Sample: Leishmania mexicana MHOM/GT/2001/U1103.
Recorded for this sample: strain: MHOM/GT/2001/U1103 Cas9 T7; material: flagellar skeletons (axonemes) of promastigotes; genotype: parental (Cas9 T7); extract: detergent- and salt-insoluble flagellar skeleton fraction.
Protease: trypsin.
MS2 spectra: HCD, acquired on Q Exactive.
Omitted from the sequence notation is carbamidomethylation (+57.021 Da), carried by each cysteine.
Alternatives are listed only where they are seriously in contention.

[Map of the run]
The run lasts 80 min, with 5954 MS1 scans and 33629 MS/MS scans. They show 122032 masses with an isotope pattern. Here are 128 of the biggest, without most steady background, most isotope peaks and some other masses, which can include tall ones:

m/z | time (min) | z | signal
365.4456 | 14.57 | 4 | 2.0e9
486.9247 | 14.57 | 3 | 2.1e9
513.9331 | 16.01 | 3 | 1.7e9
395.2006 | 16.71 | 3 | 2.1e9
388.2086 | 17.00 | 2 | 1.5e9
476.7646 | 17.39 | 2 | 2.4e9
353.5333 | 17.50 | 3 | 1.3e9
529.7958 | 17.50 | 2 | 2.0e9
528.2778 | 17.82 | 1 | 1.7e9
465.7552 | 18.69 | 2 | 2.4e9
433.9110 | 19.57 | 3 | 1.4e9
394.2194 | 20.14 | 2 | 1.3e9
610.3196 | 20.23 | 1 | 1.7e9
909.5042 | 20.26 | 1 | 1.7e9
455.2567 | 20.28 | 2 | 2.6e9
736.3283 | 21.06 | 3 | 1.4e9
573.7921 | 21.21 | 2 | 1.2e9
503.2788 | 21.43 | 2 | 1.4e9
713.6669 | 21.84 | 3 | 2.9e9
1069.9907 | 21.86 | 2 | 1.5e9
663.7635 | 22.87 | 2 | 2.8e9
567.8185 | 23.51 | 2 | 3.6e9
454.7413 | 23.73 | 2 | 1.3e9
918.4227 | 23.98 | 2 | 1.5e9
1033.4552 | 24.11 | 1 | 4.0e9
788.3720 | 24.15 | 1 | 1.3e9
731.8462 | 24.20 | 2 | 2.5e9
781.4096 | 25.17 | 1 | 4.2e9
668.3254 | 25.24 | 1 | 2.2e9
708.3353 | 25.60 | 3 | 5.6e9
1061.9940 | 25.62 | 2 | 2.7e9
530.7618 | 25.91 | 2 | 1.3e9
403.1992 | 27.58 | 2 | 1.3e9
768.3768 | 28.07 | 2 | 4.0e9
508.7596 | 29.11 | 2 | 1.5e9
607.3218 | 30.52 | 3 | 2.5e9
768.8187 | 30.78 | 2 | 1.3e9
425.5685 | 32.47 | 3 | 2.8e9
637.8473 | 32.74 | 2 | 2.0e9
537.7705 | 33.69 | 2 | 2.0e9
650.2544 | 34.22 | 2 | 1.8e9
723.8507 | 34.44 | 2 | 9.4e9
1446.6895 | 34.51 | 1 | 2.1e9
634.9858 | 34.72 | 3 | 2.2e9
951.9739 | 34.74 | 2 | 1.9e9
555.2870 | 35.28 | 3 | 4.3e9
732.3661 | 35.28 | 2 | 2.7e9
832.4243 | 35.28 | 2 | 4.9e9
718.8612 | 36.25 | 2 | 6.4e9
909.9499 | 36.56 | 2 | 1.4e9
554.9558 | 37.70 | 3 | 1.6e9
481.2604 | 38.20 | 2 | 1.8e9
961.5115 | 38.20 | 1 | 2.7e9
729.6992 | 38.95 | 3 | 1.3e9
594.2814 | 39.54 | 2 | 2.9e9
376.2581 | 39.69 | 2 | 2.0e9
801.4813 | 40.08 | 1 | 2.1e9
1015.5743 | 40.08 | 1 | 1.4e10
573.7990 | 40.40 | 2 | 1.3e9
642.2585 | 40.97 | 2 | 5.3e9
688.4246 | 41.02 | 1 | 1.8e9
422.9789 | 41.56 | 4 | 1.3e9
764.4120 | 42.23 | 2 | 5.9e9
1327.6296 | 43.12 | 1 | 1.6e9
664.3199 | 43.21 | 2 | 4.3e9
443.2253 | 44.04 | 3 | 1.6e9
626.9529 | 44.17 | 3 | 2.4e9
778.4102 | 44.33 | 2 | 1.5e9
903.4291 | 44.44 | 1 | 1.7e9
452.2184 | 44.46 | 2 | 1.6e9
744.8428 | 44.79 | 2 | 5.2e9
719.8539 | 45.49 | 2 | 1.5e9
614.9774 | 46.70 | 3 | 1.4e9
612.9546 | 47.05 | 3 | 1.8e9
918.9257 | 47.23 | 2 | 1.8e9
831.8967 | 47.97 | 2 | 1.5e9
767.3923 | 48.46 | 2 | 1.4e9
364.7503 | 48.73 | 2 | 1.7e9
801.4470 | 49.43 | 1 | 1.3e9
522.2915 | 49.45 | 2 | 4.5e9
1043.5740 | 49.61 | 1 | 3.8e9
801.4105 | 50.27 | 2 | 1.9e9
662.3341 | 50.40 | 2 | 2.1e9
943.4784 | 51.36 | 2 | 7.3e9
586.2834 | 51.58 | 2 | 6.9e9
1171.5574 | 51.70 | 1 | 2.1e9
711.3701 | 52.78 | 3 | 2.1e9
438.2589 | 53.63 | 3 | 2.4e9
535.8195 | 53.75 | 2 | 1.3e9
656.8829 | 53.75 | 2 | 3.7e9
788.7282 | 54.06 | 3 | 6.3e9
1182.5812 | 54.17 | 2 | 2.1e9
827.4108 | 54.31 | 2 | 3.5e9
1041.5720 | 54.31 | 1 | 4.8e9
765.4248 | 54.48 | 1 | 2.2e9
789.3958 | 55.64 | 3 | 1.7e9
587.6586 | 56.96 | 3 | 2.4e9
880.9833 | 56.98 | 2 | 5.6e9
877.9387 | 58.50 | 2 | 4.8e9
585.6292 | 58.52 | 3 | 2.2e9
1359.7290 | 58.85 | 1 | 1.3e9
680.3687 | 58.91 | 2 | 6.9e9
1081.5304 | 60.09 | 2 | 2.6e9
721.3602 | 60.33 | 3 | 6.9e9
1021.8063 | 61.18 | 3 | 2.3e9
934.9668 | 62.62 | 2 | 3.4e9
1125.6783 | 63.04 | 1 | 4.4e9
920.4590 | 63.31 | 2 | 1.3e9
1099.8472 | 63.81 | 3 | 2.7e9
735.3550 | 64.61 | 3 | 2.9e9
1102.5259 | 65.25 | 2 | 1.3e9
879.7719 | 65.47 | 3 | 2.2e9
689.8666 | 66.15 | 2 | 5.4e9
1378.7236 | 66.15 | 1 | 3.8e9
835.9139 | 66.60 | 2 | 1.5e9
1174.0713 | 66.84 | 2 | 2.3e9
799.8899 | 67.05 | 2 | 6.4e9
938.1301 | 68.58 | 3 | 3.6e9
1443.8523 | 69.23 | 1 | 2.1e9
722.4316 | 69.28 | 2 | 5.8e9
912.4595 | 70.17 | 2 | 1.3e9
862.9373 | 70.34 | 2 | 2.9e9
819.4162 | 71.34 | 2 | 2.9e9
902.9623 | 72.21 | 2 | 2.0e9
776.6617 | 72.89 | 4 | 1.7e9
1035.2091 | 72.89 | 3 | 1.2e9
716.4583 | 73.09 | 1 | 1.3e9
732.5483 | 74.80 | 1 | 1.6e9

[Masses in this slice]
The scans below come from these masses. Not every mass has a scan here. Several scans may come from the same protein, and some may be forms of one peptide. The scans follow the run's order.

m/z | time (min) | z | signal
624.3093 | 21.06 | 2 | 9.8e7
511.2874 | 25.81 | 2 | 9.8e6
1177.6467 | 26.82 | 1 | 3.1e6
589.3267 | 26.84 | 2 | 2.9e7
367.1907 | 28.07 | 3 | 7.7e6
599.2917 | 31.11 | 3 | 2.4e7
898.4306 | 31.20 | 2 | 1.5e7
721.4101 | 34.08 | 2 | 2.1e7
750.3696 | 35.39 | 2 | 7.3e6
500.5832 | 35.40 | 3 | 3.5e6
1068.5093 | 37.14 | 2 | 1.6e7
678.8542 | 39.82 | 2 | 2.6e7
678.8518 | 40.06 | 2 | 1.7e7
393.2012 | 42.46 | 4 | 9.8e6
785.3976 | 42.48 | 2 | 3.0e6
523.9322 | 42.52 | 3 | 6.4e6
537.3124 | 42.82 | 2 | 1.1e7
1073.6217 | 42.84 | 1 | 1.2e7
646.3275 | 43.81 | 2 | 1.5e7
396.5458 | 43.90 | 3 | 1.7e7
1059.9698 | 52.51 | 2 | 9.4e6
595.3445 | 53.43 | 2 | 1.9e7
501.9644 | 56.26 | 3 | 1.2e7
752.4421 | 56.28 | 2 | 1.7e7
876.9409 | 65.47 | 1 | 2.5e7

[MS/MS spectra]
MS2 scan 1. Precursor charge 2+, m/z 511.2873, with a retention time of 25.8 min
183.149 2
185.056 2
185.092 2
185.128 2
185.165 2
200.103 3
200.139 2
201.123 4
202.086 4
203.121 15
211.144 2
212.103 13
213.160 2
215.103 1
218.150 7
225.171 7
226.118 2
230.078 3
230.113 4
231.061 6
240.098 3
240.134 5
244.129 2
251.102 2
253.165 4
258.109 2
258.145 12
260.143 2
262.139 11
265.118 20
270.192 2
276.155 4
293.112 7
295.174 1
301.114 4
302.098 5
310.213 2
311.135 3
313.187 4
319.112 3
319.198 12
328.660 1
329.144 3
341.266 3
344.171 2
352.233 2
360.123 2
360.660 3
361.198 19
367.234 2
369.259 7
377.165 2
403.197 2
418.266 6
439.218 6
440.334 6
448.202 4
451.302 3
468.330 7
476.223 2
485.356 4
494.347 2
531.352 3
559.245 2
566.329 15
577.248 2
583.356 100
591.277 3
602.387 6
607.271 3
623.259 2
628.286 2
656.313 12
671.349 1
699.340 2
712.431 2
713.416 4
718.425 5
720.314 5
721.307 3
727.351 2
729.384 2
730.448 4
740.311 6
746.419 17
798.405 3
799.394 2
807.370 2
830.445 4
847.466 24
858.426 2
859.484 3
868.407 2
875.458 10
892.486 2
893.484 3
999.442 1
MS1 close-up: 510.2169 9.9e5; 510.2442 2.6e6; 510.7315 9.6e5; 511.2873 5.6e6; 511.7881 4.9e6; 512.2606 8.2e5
First choice: RLVVDYEK
Certainty: almost certain
Fragment ions:
185.17,int. LV-CO
213.16,int. LV
215.10,int. VD
253.17,b2-NH3
258.15,y2-H2O
265.12,int. YE-CO
270.19,b2
276.16,y2
293.11,int. YE
341.27,a3
352.23,b3-NH3
369.26,b3
439.22,y3
440.33,a4
451.30,b4-NH3
468.33,b4
566.33,b5-NH3
583.36,b5
718.43,a6
746.42,b6
847.47,a7
875.46,b7
Probable second peptide in the scan: MVNDAMKYEADDK (3+), giving y2 262.14, y3 377.17, y4 448.20, y5 577.25, y6 740.31, y7 868.41, y8 999.44

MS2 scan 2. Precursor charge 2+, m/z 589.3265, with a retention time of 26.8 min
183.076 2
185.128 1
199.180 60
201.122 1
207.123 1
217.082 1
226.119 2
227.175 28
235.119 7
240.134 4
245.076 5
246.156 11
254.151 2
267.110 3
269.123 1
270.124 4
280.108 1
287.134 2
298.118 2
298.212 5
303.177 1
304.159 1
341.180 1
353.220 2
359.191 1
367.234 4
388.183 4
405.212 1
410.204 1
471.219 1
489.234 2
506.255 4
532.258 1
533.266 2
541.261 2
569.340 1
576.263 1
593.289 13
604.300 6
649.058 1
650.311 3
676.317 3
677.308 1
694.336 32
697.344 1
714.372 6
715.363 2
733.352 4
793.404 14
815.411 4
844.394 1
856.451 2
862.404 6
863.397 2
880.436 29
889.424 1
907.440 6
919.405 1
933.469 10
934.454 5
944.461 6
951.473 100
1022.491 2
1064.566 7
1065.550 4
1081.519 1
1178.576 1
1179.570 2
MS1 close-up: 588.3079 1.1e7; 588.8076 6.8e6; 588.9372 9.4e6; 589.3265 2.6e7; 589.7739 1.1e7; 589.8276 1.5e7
First choice: IIASVTSTTER
Certainty: almost certain
Fragment ions:
185.13,int. IA
199.18,a2
201.12,int. VT
227.18,b2
287.13,y2-NH3
298.21,b3
304.16,y2
359.19,int. ASVT
367.23,b4-H2O
388.18,y3-NH3
405.21,y3
489.23,y4-NH3
506.26,y4
576.26,y5-NH3
593.29,y5
677.31,y6-NH3
694.34,y6
793.40,y7
880.44,y8
933.47,y9-H2O
934.45,y9-NH3
951.47,y9
1064.57,y10

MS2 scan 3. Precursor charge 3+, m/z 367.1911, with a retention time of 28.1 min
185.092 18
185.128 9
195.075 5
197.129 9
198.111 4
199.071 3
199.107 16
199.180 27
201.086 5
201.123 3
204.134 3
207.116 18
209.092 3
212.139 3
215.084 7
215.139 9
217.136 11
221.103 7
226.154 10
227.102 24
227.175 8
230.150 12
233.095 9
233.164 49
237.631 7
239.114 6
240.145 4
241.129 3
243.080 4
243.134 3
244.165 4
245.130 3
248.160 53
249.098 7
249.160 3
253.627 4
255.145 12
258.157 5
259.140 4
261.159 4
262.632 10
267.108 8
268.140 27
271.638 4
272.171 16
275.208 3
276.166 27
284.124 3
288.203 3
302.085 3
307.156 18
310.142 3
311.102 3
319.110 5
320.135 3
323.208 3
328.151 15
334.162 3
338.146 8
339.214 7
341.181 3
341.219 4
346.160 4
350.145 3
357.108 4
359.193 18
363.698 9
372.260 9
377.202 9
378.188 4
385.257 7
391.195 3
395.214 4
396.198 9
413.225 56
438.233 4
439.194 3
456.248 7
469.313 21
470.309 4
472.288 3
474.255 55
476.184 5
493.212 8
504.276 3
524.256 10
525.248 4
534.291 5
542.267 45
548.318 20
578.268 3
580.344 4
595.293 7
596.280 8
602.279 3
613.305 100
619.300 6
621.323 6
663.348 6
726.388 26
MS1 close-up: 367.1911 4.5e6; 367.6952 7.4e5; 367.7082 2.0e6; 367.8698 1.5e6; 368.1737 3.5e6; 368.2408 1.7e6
First choice: EMLLAEHTR
Certainty: almost certain
Fragment ions:
198.11,y3-H2O 2+
207.12,y3 2+
233.10,a2
243.08,b2-H2O
258.16,y2-H2O
259.14,y2-NH3
262.63,y4-H2O 2+
271.64,y4 2+
276.17,y2
307.16,y5 2+
320.14,int. AEH-H2O
338.15,int. AEH
363.70,y6 2+
395.21,y3-H2O
396.20,y3-NH3
413.23,y3
439.19,int. AEHT
524.26,y4-H2O
542.27,y4
595.29,y5-H2O
596.28,y5-NH3
613.31,y5
726.39,y6

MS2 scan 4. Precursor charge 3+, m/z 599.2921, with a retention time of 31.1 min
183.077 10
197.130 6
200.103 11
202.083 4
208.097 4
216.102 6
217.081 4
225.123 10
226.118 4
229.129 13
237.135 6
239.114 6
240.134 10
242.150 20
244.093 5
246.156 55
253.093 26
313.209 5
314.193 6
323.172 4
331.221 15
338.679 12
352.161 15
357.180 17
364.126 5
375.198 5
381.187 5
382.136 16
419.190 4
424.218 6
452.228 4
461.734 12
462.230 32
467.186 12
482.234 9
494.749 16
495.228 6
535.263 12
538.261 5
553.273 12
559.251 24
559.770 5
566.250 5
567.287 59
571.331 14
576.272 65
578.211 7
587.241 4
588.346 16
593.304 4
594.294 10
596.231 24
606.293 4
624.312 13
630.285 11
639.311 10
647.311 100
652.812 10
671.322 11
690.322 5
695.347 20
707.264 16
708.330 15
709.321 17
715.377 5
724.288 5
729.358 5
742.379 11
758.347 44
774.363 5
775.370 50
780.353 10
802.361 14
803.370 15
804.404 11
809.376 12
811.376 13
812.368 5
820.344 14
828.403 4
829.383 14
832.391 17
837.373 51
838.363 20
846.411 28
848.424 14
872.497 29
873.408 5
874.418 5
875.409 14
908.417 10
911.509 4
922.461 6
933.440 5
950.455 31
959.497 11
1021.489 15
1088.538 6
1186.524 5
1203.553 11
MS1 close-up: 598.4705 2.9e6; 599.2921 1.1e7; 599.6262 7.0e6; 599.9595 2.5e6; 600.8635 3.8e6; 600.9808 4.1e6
First choice: LQDVHDELAQANSEAR
Certainty: almost certain
Fragment ions:
200.10,int. AQ
202.08,int. NS
217.08,int. SE
225.12,b2-NH3
229.13,y2-NH3
237.14,int. VH
242.15,b2
244.09,int. QD
246.16,y2
253.09,int. HD
352.16,int. DVH
357.18,b3
364.13,int. HDE-H2O
375.20,y3
382.14,int. HDE
419.19,b7 2+
462.23,y4
467.19,int. DVHD
559.25,y5-NH3
576.27,y5
593.30,b5
630.29,y6-NH3
647.31,y6
690.32,b6-H2O
708.33,b6
758.35,y7-NH3
775.37,y7
809.38,a7
811.38,b15 2+
820.34,b7-NH3
828.40,y8-H2O
829.38,y8-NH3
837.37,b7
846.41,y8
922.46,a8
950.46,b8
959.50,y9
1021.49,b9
1088.54,y10
1186.52,y11-NH3
1203.55,y11

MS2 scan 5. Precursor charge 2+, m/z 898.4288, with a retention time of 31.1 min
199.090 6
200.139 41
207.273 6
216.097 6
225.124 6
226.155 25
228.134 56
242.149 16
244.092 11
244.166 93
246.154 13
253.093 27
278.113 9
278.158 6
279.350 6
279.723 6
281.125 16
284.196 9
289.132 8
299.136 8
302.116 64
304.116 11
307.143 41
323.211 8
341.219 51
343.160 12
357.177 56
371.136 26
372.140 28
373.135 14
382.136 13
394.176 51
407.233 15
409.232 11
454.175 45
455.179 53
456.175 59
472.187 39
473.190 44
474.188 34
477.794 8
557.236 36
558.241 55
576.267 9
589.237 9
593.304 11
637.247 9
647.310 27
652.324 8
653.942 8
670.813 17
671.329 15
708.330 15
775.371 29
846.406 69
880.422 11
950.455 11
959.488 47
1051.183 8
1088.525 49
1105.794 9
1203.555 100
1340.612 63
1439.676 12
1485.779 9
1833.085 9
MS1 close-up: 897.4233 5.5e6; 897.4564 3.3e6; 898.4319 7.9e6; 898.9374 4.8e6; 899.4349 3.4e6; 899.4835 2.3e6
Same neutral mass as scan 4, in a different charge state and at about the same time. Shared peaks include scan 4's y2, y5, y6, y7, y8, y9, y10 and y11.
First choice: LQDVHDELAQANSEAR
Certainty: almost certain
Fragment ions:
225.12,b2-NH3
242.15,b2
246.15,y2
343.16,int. QDV
357.18,b3
382.14,int. HDE
576.27,y5
593.30,b5
647.31,y6
670.81,y12 2+
708.33,b6
775.37,y7
846.41,y8
950.46,b8
959.49,y9
1088.53,y10
1203.56,y11
1340.61,y12
1439.68,y13

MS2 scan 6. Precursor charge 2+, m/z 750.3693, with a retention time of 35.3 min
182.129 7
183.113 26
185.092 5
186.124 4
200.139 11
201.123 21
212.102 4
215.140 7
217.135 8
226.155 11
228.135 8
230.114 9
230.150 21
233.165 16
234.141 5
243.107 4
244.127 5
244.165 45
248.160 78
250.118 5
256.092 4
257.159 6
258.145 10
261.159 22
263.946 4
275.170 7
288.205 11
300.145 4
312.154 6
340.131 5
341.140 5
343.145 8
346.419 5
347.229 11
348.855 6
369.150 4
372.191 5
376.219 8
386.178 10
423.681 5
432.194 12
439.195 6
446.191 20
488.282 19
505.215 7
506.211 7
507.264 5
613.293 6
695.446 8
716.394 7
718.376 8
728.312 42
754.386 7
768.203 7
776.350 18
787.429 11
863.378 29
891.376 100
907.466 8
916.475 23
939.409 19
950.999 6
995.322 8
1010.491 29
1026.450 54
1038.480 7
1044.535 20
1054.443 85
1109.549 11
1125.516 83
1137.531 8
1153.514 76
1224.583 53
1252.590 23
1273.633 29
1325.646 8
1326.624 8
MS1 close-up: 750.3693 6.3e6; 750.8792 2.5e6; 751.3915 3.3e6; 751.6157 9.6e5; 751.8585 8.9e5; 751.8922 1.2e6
First choice: DNRPMNYYVVTK
Certainty: almost certain
Fragment ions:
230.15,y2-H2O
248.16,y2
343.15,int. PMN
347.23,y3
369.15,b3-NH3
386.18,b3
446.19,b7 2+
728.31,b6
863.38,a7
891.38,b7
1026.45,a8
1054.44,b8
1125.52,a9
1153.51,b9
1224.58,a10
1252.59,b10
Probable second peptide in the scan: QVTQQEAEVAELR (2+), giving b2 228.14, y2 288.21, y4 488.28, y6 716.39, y7 787.43, y8 916.48, y9 1044.54, y11 1273.63

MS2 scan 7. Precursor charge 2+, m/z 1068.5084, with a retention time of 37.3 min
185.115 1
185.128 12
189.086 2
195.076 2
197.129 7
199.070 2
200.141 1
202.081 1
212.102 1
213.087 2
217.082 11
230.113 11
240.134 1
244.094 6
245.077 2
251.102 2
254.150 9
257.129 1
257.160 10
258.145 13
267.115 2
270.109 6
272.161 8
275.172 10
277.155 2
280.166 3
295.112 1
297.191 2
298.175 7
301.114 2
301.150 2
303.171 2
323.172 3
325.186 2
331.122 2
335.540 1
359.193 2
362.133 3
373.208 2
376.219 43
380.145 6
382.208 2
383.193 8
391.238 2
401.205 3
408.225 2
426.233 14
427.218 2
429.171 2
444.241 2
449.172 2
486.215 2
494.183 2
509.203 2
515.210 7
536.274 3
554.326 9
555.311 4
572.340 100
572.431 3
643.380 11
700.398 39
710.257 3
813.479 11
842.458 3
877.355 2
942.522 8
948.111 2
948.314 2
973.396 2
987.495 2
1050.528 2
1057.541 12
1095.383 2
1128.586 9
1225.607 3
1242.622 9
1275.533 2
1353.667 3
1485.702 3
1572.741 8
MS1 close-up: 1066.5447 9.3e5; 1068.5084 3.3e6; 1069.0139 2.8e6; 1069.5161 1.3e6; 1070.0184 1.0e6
First choice: LASEYSNENADEIGAPVTQK
Certainty: almost certain
Fragment ions:
185.13,b2
189.09,int. SE-CO
197.13,int. PV
199.07,int. SE-H2O
202.08,int. SN
212.10,int. TQ-H2O
217.08,int. SE
230.11,int. TQ
244.09,int. NE
245.08,int. DE
251.10,int. YS
254.15,b3-H2O
257.16,y2-H2O
258.15,y2-NH3
272.16,b3
275.17,y2
280.17,int. PVT-H2O
298.18,int. PVT
301.11,int. NAD
325.19,int. GAPV
331.12,int. SNE
359.19,y3-NH3
362.13,int. SEY-H2O
373.21,a4
376.22,y3
380.15,int. SEY
383.19,b4-H2O
401.21,b4
426.23,int. PVTQ
429.17,int. NENA
494.18,int. EYSN
554.33,y5-H2O
555.31,y5-NH3
572.34,y5
643.38,y6
700.40,y7
813.48,y8
877.36,b8-NH3
942.52,y9
1057.54,y10
1128.59,y11
1225.61,y12-NH3
1242.62,y12
1353.67,y13-H2O
1485.70,y14
1572.74,y15

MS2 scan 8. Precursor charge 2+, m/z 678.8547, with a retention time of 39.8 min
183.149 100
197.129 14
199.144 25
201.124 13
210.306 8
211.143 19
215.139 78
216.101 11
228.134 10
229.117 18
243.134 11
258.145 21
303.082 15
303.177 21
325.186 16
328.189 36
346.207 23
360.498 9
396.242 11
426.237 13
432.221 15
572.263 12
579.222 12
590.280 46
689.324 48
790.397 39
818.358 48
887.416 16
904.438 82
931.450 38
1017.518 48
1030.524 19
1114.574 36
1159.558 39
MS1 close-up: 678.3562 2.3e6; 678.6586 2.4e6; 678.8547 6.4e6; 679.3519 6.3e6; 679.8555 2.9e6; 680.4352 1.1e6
First choice: ELPLNTVEDAQK
Certainty: almost certain
Fragment ions:
183.15,int. LP-CO
201.12,int. TV
211.14,int. LP
215.14,a2
228.13,int. LN
229.12,int. VE
243.13,b2
258.15,y2-NH3
325.19,int. PLN
346.21,y3
426.24,int. PLNT
572.26,y5-H2O
590.28,y5
790.40,y7
887.42,y8-NH3
904.44,y8
1017.52,y9
1114.57,y10
Probable second peptide in the scan: VVEVLEAADEQR (2+), giving b2 199.14, y2 303.18, b3 328.19, y3 432.22, y6 689.32, y8 931.45, y10 1159.56

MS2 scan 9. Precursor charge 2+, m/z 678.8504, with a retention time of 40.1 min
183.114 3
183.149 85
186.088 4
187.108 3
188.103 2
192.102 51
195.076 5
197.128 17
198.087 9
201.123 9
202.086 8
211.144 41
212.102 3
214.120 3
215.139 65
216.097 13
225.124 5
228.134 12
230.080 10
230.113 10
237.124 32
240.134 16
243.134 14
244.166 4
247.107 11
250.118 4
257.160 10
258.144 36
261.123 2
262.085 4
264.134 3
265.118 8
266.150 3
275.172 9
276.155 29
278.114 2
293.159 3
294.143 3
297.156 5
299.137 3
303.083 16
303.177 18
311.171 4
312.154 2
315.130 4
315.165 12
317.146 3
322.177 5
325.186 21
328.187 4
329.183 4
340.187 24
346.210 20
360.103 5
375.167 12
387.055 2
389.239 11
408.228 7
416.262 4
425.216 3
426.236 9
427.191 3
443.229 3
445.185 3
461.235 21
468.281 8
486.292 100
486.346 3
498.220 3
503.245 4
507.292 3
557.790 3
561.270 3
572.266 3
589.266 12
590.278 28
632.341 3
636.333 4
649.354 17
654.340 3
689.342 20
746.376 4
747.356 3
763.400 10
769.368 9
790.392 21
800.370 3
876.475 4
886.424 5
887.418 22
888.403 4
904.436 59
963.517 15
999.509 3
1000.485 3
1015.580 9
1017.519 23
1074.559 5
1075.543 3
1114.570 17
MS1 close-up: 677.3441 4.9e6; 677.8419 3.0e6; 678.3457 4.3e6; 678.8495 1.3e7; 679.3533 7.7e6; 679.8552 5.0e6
Same precursor as scan 8 and at about the same time. The peaks in common include that scan's b2, y3, y5, y7, y8, y9 and y10.
First choice: ELPLNTVEDAQK
Certainty: highly likely
Fragment ions:
215.14,a2
225.12,b2-H2O
243.13,b2
257.16,y2-H2O
258.14,y2-NH3
275.17,y2
297.16,int. NTV-H2O
315.13,int. DAQ
315.17,int. NTV
322.18,b3-H2O
325.19,int. PLN
329.18,y3-NH3
340.19,b3
346.21,y3
426.24,int. PLNT
443.23,y4-H2O
461.24,y4
557.79,y10 2+
572.27,y5-H2O
590.28,y5
654.34,int. PLNTVE
689.34,y6
790.39,y7
886.42,y8-H2O
887.42,y8-NH3
904.44,y8
999.51,y9-H2O
1000.49,y9-NH3
1017.52,y9
1114.57,y10

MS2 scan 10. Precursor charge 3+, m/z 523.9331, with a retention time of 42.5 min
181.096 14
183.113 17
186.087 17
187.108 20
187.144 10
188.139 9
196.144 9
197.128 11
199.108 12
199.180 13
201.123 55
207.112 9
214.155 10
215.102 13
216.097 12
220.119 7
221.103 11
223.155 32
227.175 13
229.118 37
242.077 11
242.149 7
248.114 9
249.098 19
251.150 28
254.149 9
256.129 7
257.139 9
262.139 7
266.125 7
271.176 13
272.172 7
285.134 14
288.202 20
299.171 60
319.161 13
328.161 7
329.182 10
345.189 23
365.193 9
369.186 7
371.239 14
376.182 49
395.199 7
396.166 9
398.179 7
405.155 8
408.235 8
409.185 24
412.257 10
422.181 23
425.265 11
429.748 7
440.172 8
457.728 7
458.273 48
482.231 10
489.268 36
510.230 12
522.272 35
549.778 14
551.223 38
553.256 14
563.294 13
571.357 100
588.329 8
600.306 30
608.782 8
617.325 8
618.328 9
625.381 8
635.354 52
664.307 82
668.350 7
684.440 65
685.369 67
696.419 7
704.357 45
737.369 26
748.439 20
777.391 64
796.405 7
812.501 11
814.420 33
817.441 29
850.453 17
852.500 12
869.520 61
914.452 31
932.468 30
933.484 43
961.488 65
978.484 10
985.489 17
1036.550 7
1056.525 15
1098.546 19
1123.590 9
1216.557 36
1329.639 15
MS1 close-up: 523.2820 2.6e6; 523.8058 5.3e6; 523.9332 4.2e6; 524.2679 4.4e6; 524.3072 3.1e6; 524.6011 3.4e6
First choice: VDSGLHFEPYHIR
Certainty: highly likely
Fragment ions:
187.11,a2
215.10,b2
271.18,y2-NH3
288.20,y2
408.24,y3-NH3
425.27,y3
549.78,y8 2+
588.33,y4
668.35,y5-NH3
796.41,y6-H2O
814.42,y6
961.49,y7
1098.55,y8

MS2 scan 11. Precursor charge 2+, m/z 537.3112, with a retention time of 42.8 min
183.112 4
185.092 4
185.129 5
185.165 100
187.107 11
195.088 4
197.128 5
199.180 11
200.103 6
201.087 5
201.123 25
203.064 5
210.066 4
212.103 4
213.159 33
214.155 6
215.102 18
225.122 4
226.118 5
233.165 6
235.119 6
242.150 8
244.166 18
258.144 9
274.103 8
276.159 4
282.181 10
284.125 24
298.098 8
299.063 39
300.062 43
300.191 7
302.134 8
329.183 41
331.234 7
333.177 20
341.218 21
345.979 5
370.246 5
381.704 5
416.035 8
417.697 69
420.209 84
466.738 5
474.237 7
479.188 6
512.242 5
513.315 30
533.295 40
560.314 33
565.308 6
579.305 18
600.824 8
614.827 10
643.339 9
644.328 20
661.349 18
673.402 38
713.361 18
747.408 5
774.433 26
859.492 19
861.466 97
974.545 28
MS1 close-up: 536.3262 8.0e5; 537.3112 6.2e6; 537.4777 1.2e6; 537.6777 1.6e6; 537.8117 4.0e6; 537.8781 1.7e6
First choice: VLSLQISGEK
Certainty: highly likely
Fragment ions:
183.11,int. LS-H2O
185.17,a2
201.12,int. LS
213.16,b2
214.16,int. LQ-CO
242.15,int. LQ
258.14,y2-H2O
274.10,int. SGE
282.18,b3-H2O
300.19,b3
329.18,int. SLQ
333.18,y3
420.21,y4
533.30,y5
643.34,y6-H2O
644.33,y6-NH3
661.35,y6
774.43,y7
861.47,y8
974.55,y9

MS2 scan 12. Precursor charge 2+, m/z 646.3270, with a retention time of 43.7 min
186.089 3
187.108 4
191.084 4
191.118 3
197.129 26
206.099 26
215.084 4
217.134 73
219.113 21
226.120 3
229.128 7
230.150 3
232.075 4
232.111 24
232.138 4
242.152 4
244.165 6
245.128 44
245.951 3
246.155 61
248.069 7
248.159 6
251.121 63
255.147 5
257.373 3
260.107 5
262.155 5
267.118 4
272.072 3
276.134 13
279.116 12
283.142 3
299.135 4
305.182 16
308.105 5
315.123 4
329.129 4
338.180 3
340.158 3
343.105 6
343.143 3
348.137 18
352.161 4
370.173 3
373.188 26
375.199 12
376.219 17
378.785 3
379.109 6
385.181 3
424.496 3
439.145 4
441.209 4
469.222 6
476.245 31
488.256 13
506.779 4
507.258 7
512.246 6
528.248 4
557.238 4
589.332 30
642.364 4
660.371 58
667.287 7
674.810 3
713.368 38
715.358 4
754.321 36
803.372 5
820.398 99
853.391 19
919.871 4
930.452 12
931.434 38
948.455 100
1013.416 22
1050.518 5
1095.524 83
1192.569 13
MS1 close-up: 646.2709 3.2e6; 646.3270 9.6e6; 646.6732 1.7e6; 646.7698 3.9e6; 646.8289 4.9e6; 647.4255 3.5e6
First choice: VPFQCAITEAR
Certainty: almost certain
Fragment ions:
197.13,b2
217.13,int. PF-CO
229.13,y2-NH3
232.08,int. CA
245.13,int. PF
246.16,y2
276.13,int. FQ
373.19,int. PFQ
375.20,y3
476.25,y4
589.33,y5
642.36,y6-H2O
660.37,y6
803.37,y7-NH3
820.40,y7
930.45,y8-H2O
931.43,y8-NH3
948.46,y8
1095.52,y9
1192.57,y10
Probable second peptide in the scan: MFCVSCMAGTK (2+), giving y2 248.16, b2 279.12, y3 305.18, y4 376.22, b3 439.15, y5 507.26, y6 667.29, y7 754.32, y8 853.39, y9 1013.42

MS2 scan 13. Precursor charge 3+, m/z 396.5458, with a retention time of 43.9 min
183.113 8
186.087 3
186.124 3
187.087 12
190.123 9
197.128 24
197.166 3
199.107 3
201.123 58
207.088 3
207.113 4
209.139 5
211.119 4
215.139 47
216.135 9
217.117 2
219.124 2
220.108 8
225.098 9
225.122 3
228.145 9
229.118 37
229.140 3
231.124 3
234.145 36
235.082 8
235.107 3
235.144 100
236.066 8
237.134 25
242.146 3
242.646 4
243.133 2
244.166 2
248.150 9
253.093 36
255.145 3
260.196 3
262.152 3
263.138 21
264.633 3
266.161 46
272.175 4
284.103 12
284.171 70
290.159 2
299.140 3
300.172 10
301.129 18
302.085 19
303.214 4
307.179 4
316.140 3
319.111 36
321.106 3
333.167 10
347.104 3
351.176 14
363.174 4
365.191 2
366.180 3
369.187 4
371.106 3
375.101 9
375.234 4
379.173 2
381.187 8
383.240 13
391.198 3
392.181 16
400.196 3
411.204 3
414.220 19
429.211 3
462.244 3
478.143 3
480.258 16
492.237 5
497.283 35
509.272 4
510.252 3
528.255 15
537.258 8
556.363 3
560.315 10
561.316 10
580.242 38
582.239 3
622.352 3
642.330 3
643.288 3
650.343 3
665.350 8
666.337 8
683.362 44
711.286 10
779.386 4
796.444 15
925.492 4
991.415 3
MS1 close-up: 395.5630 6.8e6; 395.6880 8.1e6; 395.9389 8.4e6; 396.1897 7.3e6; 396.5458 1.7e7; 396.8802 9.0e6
First choice: YVELWNVHK
Certainty: almost certain
Fragment ions:
235.14,a2
263.14,b2
266.16,y2-H2O
284.17,y2
351.18,int. NVH
383.24,y3
392.18,b3
400.20,int. WNV
411.20,int. ELW-H2O
429.21,int. ELW
480.26,y4-NH3
497.28,y4
537.26,int. WNVH
666.34,y5-NH3
683.36,y5
796.44,y6
925.49,y7

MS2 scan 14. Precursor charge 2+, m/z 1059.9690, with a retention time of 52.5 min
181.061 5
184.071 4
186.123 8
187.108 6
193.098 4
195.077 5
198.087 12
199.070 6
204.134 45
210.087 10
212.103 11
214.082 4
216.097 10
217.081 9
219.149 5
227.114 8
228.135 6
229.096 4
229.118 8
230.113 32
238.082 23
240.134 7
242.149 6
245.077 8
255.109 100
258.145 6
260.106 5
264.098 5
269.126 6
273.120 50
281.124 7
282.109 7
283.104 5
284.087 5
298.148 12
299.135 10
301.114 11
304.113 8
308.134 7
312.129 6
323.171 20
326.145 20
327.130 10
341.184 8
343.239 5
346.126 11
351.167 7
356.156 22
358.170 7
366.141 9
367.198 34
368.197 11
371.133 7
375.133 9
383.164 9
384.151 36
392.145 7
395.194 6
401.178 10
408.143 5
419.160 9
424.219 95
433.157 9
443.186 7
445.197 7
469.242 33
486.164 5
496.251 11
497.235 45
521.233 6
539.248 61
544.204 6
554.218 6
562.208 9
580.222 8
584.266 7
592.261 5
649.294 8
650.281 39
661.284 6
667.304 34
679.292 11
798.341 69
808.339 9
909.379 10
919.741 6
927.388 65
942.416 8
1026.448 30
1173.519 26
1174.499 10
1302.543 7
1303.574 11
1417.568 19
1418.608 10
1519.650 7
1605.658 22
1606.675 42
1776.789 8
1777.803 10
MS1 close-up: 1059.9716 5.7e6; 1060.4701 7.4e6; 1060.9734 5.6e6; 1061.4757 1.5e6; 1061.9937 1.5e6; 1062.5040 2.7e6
First choice: GNTAGLSTDEFVEMQDGYGK
Certainty: almost certain
Fragment ions:
186.12,y2-H2O
187.11,y2-NH3
198.09,int. NT-H2O
199.07,int. TD-H2O
204.13,y2
212.10,int. TAG-H2O
216.10,int. NT
217.08,int. TD
229.12,int. VE
230.11,int. TAG
240.13,int. GLS-H2O
242.15,int. AGL
245.08,int. DE
255.11,b3-H2O
258.15,int. GLS
260.11,int. MQ
273.12,b3
301.11,int. QDG
304.11,int. STD
326.15,b4-H2O
327.13,b4-NH3
346.13,int. TDE
367.20,y3
375.13,int. MQD
383.16,b5-H2O
384.15,b5-NH3
392.15,int. DEF
401.18,b5
424.22,y4
433.16,int. STDE
496.25,b6-H2O
497.24,b6-NH3
521.23,y5-H2O
539.25,y5
584.27,b7-NH3
649.29,y6-H2O
650.28,y6-NH3
667.30,y6
798.34,y7
909.38,y8-H2O
927.39,y8
1026.45,y9
1173.52,y10
1302.54,y11
1303.57,b13-H2O
1417.57,y12
1605.66,y14

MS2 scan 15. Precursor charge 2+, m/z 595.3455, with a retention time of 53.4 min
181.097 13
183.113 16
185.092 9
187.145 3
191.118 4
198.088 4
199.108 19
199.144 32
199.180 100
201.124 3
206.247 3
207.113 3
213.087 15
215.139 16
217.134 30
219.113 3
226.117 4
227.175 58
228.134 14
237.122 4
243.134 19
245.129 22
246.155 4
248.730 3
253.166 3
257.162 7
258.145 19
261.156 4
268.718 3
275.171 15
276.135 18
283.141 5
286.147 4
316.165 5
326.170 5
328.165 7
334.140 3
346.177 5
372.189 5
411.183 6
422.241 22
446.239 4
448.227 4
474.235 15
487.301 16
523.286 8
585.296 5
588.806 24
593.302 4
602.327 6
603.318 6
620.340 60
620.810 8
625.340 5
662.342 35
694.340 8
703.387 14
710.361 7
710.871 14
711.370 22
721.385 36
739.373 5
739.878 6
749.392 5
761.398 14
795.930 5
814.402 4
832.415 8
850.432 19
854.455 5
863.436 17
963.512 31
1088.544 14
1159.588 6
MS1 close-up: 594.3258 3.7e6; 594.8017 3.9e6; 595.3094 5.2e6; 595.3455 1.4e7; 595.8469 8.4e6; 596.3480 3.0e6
First choice: LLLETPTFQK
Certainty: almost certain
Fragment ions:
181.10,int. TP-H2O
199.11,int. TP
199.18,a2
215.14,int. LE-CO
227.18,b2
243.13,int. LE
257.16,y2-H2O
258.15,y2-NH3
275.17,y2
276.14,int. FQ
328.17,int. PTF-H2O
346.18,int. PTF
422.24,y3
474.24,int. PTFQ
523.29,y4
602.33,y5-H2O
603.32,y5-NH3
620.34,y5
721.39,y6
832.42,y7-H2O
850.43,y7
963.51,y8
Probable second peptide in the scan: DPLNFDALQR (2+), giving b2 213.09, b3 326.17, y4 487.30, y6 749.39, y7 863.44

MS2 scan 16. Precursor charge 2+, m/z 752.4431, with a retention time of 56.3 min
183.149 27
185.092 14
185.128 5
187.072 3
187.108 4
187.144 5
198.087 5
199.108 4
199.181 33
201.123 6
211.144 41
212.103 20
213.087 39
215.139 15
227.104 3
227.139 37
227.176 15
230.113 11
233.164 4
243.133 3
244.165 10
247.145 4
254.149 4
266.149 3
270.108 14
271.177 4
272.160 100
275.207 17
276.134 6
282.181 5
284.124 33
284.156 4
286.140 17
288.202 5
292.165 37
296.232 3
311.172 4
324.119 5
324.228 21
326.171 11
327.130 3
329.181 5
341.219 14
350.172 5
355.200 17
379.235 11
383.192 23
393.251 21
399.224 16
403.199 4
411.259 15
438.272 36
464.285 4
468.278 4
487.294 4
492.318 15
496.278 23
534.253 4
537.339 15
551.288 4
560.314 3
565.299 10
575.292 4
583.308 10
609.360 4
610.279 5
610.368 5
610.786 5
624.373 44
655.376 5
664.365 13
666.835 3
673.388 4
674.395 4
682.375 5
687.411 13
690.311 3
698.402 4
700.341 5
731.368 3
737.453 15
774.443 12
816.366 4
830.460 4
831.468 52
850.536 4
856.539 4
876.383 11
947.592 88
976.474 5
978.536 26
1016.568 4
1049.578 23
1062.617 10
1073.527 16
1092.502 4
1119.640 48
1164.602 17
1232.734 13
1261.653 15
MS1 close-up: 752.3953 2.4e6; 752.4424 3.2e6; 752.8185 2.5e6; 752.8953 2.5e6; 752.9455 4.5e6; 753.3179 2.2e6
First choice: SALLGDPLISVYKK
Certainty: almost certain
Fragment ions:
244.17,a3
254.15,b3-H2O
270.11,int. GDP
272.16,b3
275.21,y2
286.14,int. LGD
324.23,int. PLI
326.17,int. DPL
350.17,int. SVY
383.19,int. LGDP
399.22,int. LLGD
411.26,int. PLIS
438.27,y3
537.34,y4
624.37,y5
673.39,int. PLISVY
737.45,y6
850.54,y7
947.59,y8
1062.62,y9
1119.64,y10
1232.73,y11

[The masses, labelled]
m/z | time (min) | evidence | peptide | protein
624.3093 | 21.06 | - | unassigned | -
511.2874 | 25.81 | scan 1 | RLVVDYEK | Dynein heavy chain (E9APV2)
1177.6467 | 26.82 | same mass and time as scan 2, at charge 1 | IIASVTSTTER | Dynein heavy chain (E9APV2)
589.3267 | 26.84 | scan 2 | IIASVTSTTER | Dynein heavy chain (E9APV2)
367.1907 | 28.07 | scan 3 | EMLLAEHTR | Dynein heavy chain (E9APV2)
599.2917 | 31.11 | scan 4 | LQDVHDELAQANSEAR | Dynein heavy chain (E9APV2)
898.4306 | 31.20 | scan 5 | LQDVHDELAQANSEAR | Dynein heavy chain (E9APV2)
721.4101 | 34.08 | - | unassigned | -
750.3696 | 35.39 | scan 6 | DNRPMNYYVVTK | Dynein heavy chain (E9APV2)
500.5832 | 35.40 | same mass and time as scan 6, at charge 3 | DNRPMNYYVVTK | Dynein heavy chain (E9APV2)
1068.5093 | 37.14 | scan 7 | LASEYSNENADEIGAPVTQK | Dynein heavy chain (E9APV2)
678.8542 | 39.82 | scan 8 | ELPLNTVEDAQK | Dynein heavy chain (E9APV2)
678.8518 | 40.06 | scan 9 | ELPLNTVEDAQK | Dynein heavy chain (E9APV2)
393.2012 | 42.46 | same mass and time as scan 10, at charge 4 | VDSGLHFEPYHIR | Dynein heavy chain (E9APV2)
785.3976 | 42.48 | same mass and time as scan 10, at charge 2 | VDSGLHFEPYHIR | Dynein heavy chain (E9APV2)
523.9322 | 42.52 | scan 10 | VDSGLHFEPYHIR | Dynein heavy chain (E9APV2)
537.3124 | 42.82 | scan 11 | VLSLQISGEK | Dynein heavy chain (E9APV2)
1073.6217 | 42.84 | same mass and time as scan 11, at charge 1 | VLSLQISGEK | Dynein heavy chain (E9APV2)
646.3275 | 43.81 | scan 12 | VPFQCAITEAR | Dynein heavy chain (E9APV2)
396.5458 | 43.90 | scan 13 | YVELWNVHK | Dynein heavy chain (E9APV2)
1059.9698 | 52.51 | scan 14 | GNTAGLSTDEFVEMQDGYGK | Dynein heavy chain (E9APV2)
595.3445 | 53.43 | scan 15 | LLLETPTFQK | Dynein heavy chain (E9APV2)
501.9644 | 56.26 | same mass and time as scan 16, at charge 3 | SALLGDPLISVYKK | Dynein heavy chain (E9APV2)
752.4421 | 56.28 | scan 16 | SALLGDPLISVYKK | Dynein heavy chain (E9APV2)
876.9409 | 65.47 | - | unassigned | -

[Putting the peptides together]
- Scans 1, 2, 3, 4, 5, 6, 7, 8, 9, 10, 11, 12, 13, 14, 15 and 16: 14 peptides of Dynein heavy chain (LMXM_14_1060, E9APV2). These scans cover residues 12-23, 49-61, 66-77, 147-156, 180-209, 271-278, 382-395, 592-602, 614-669 and 698-706 of its 4268 residues.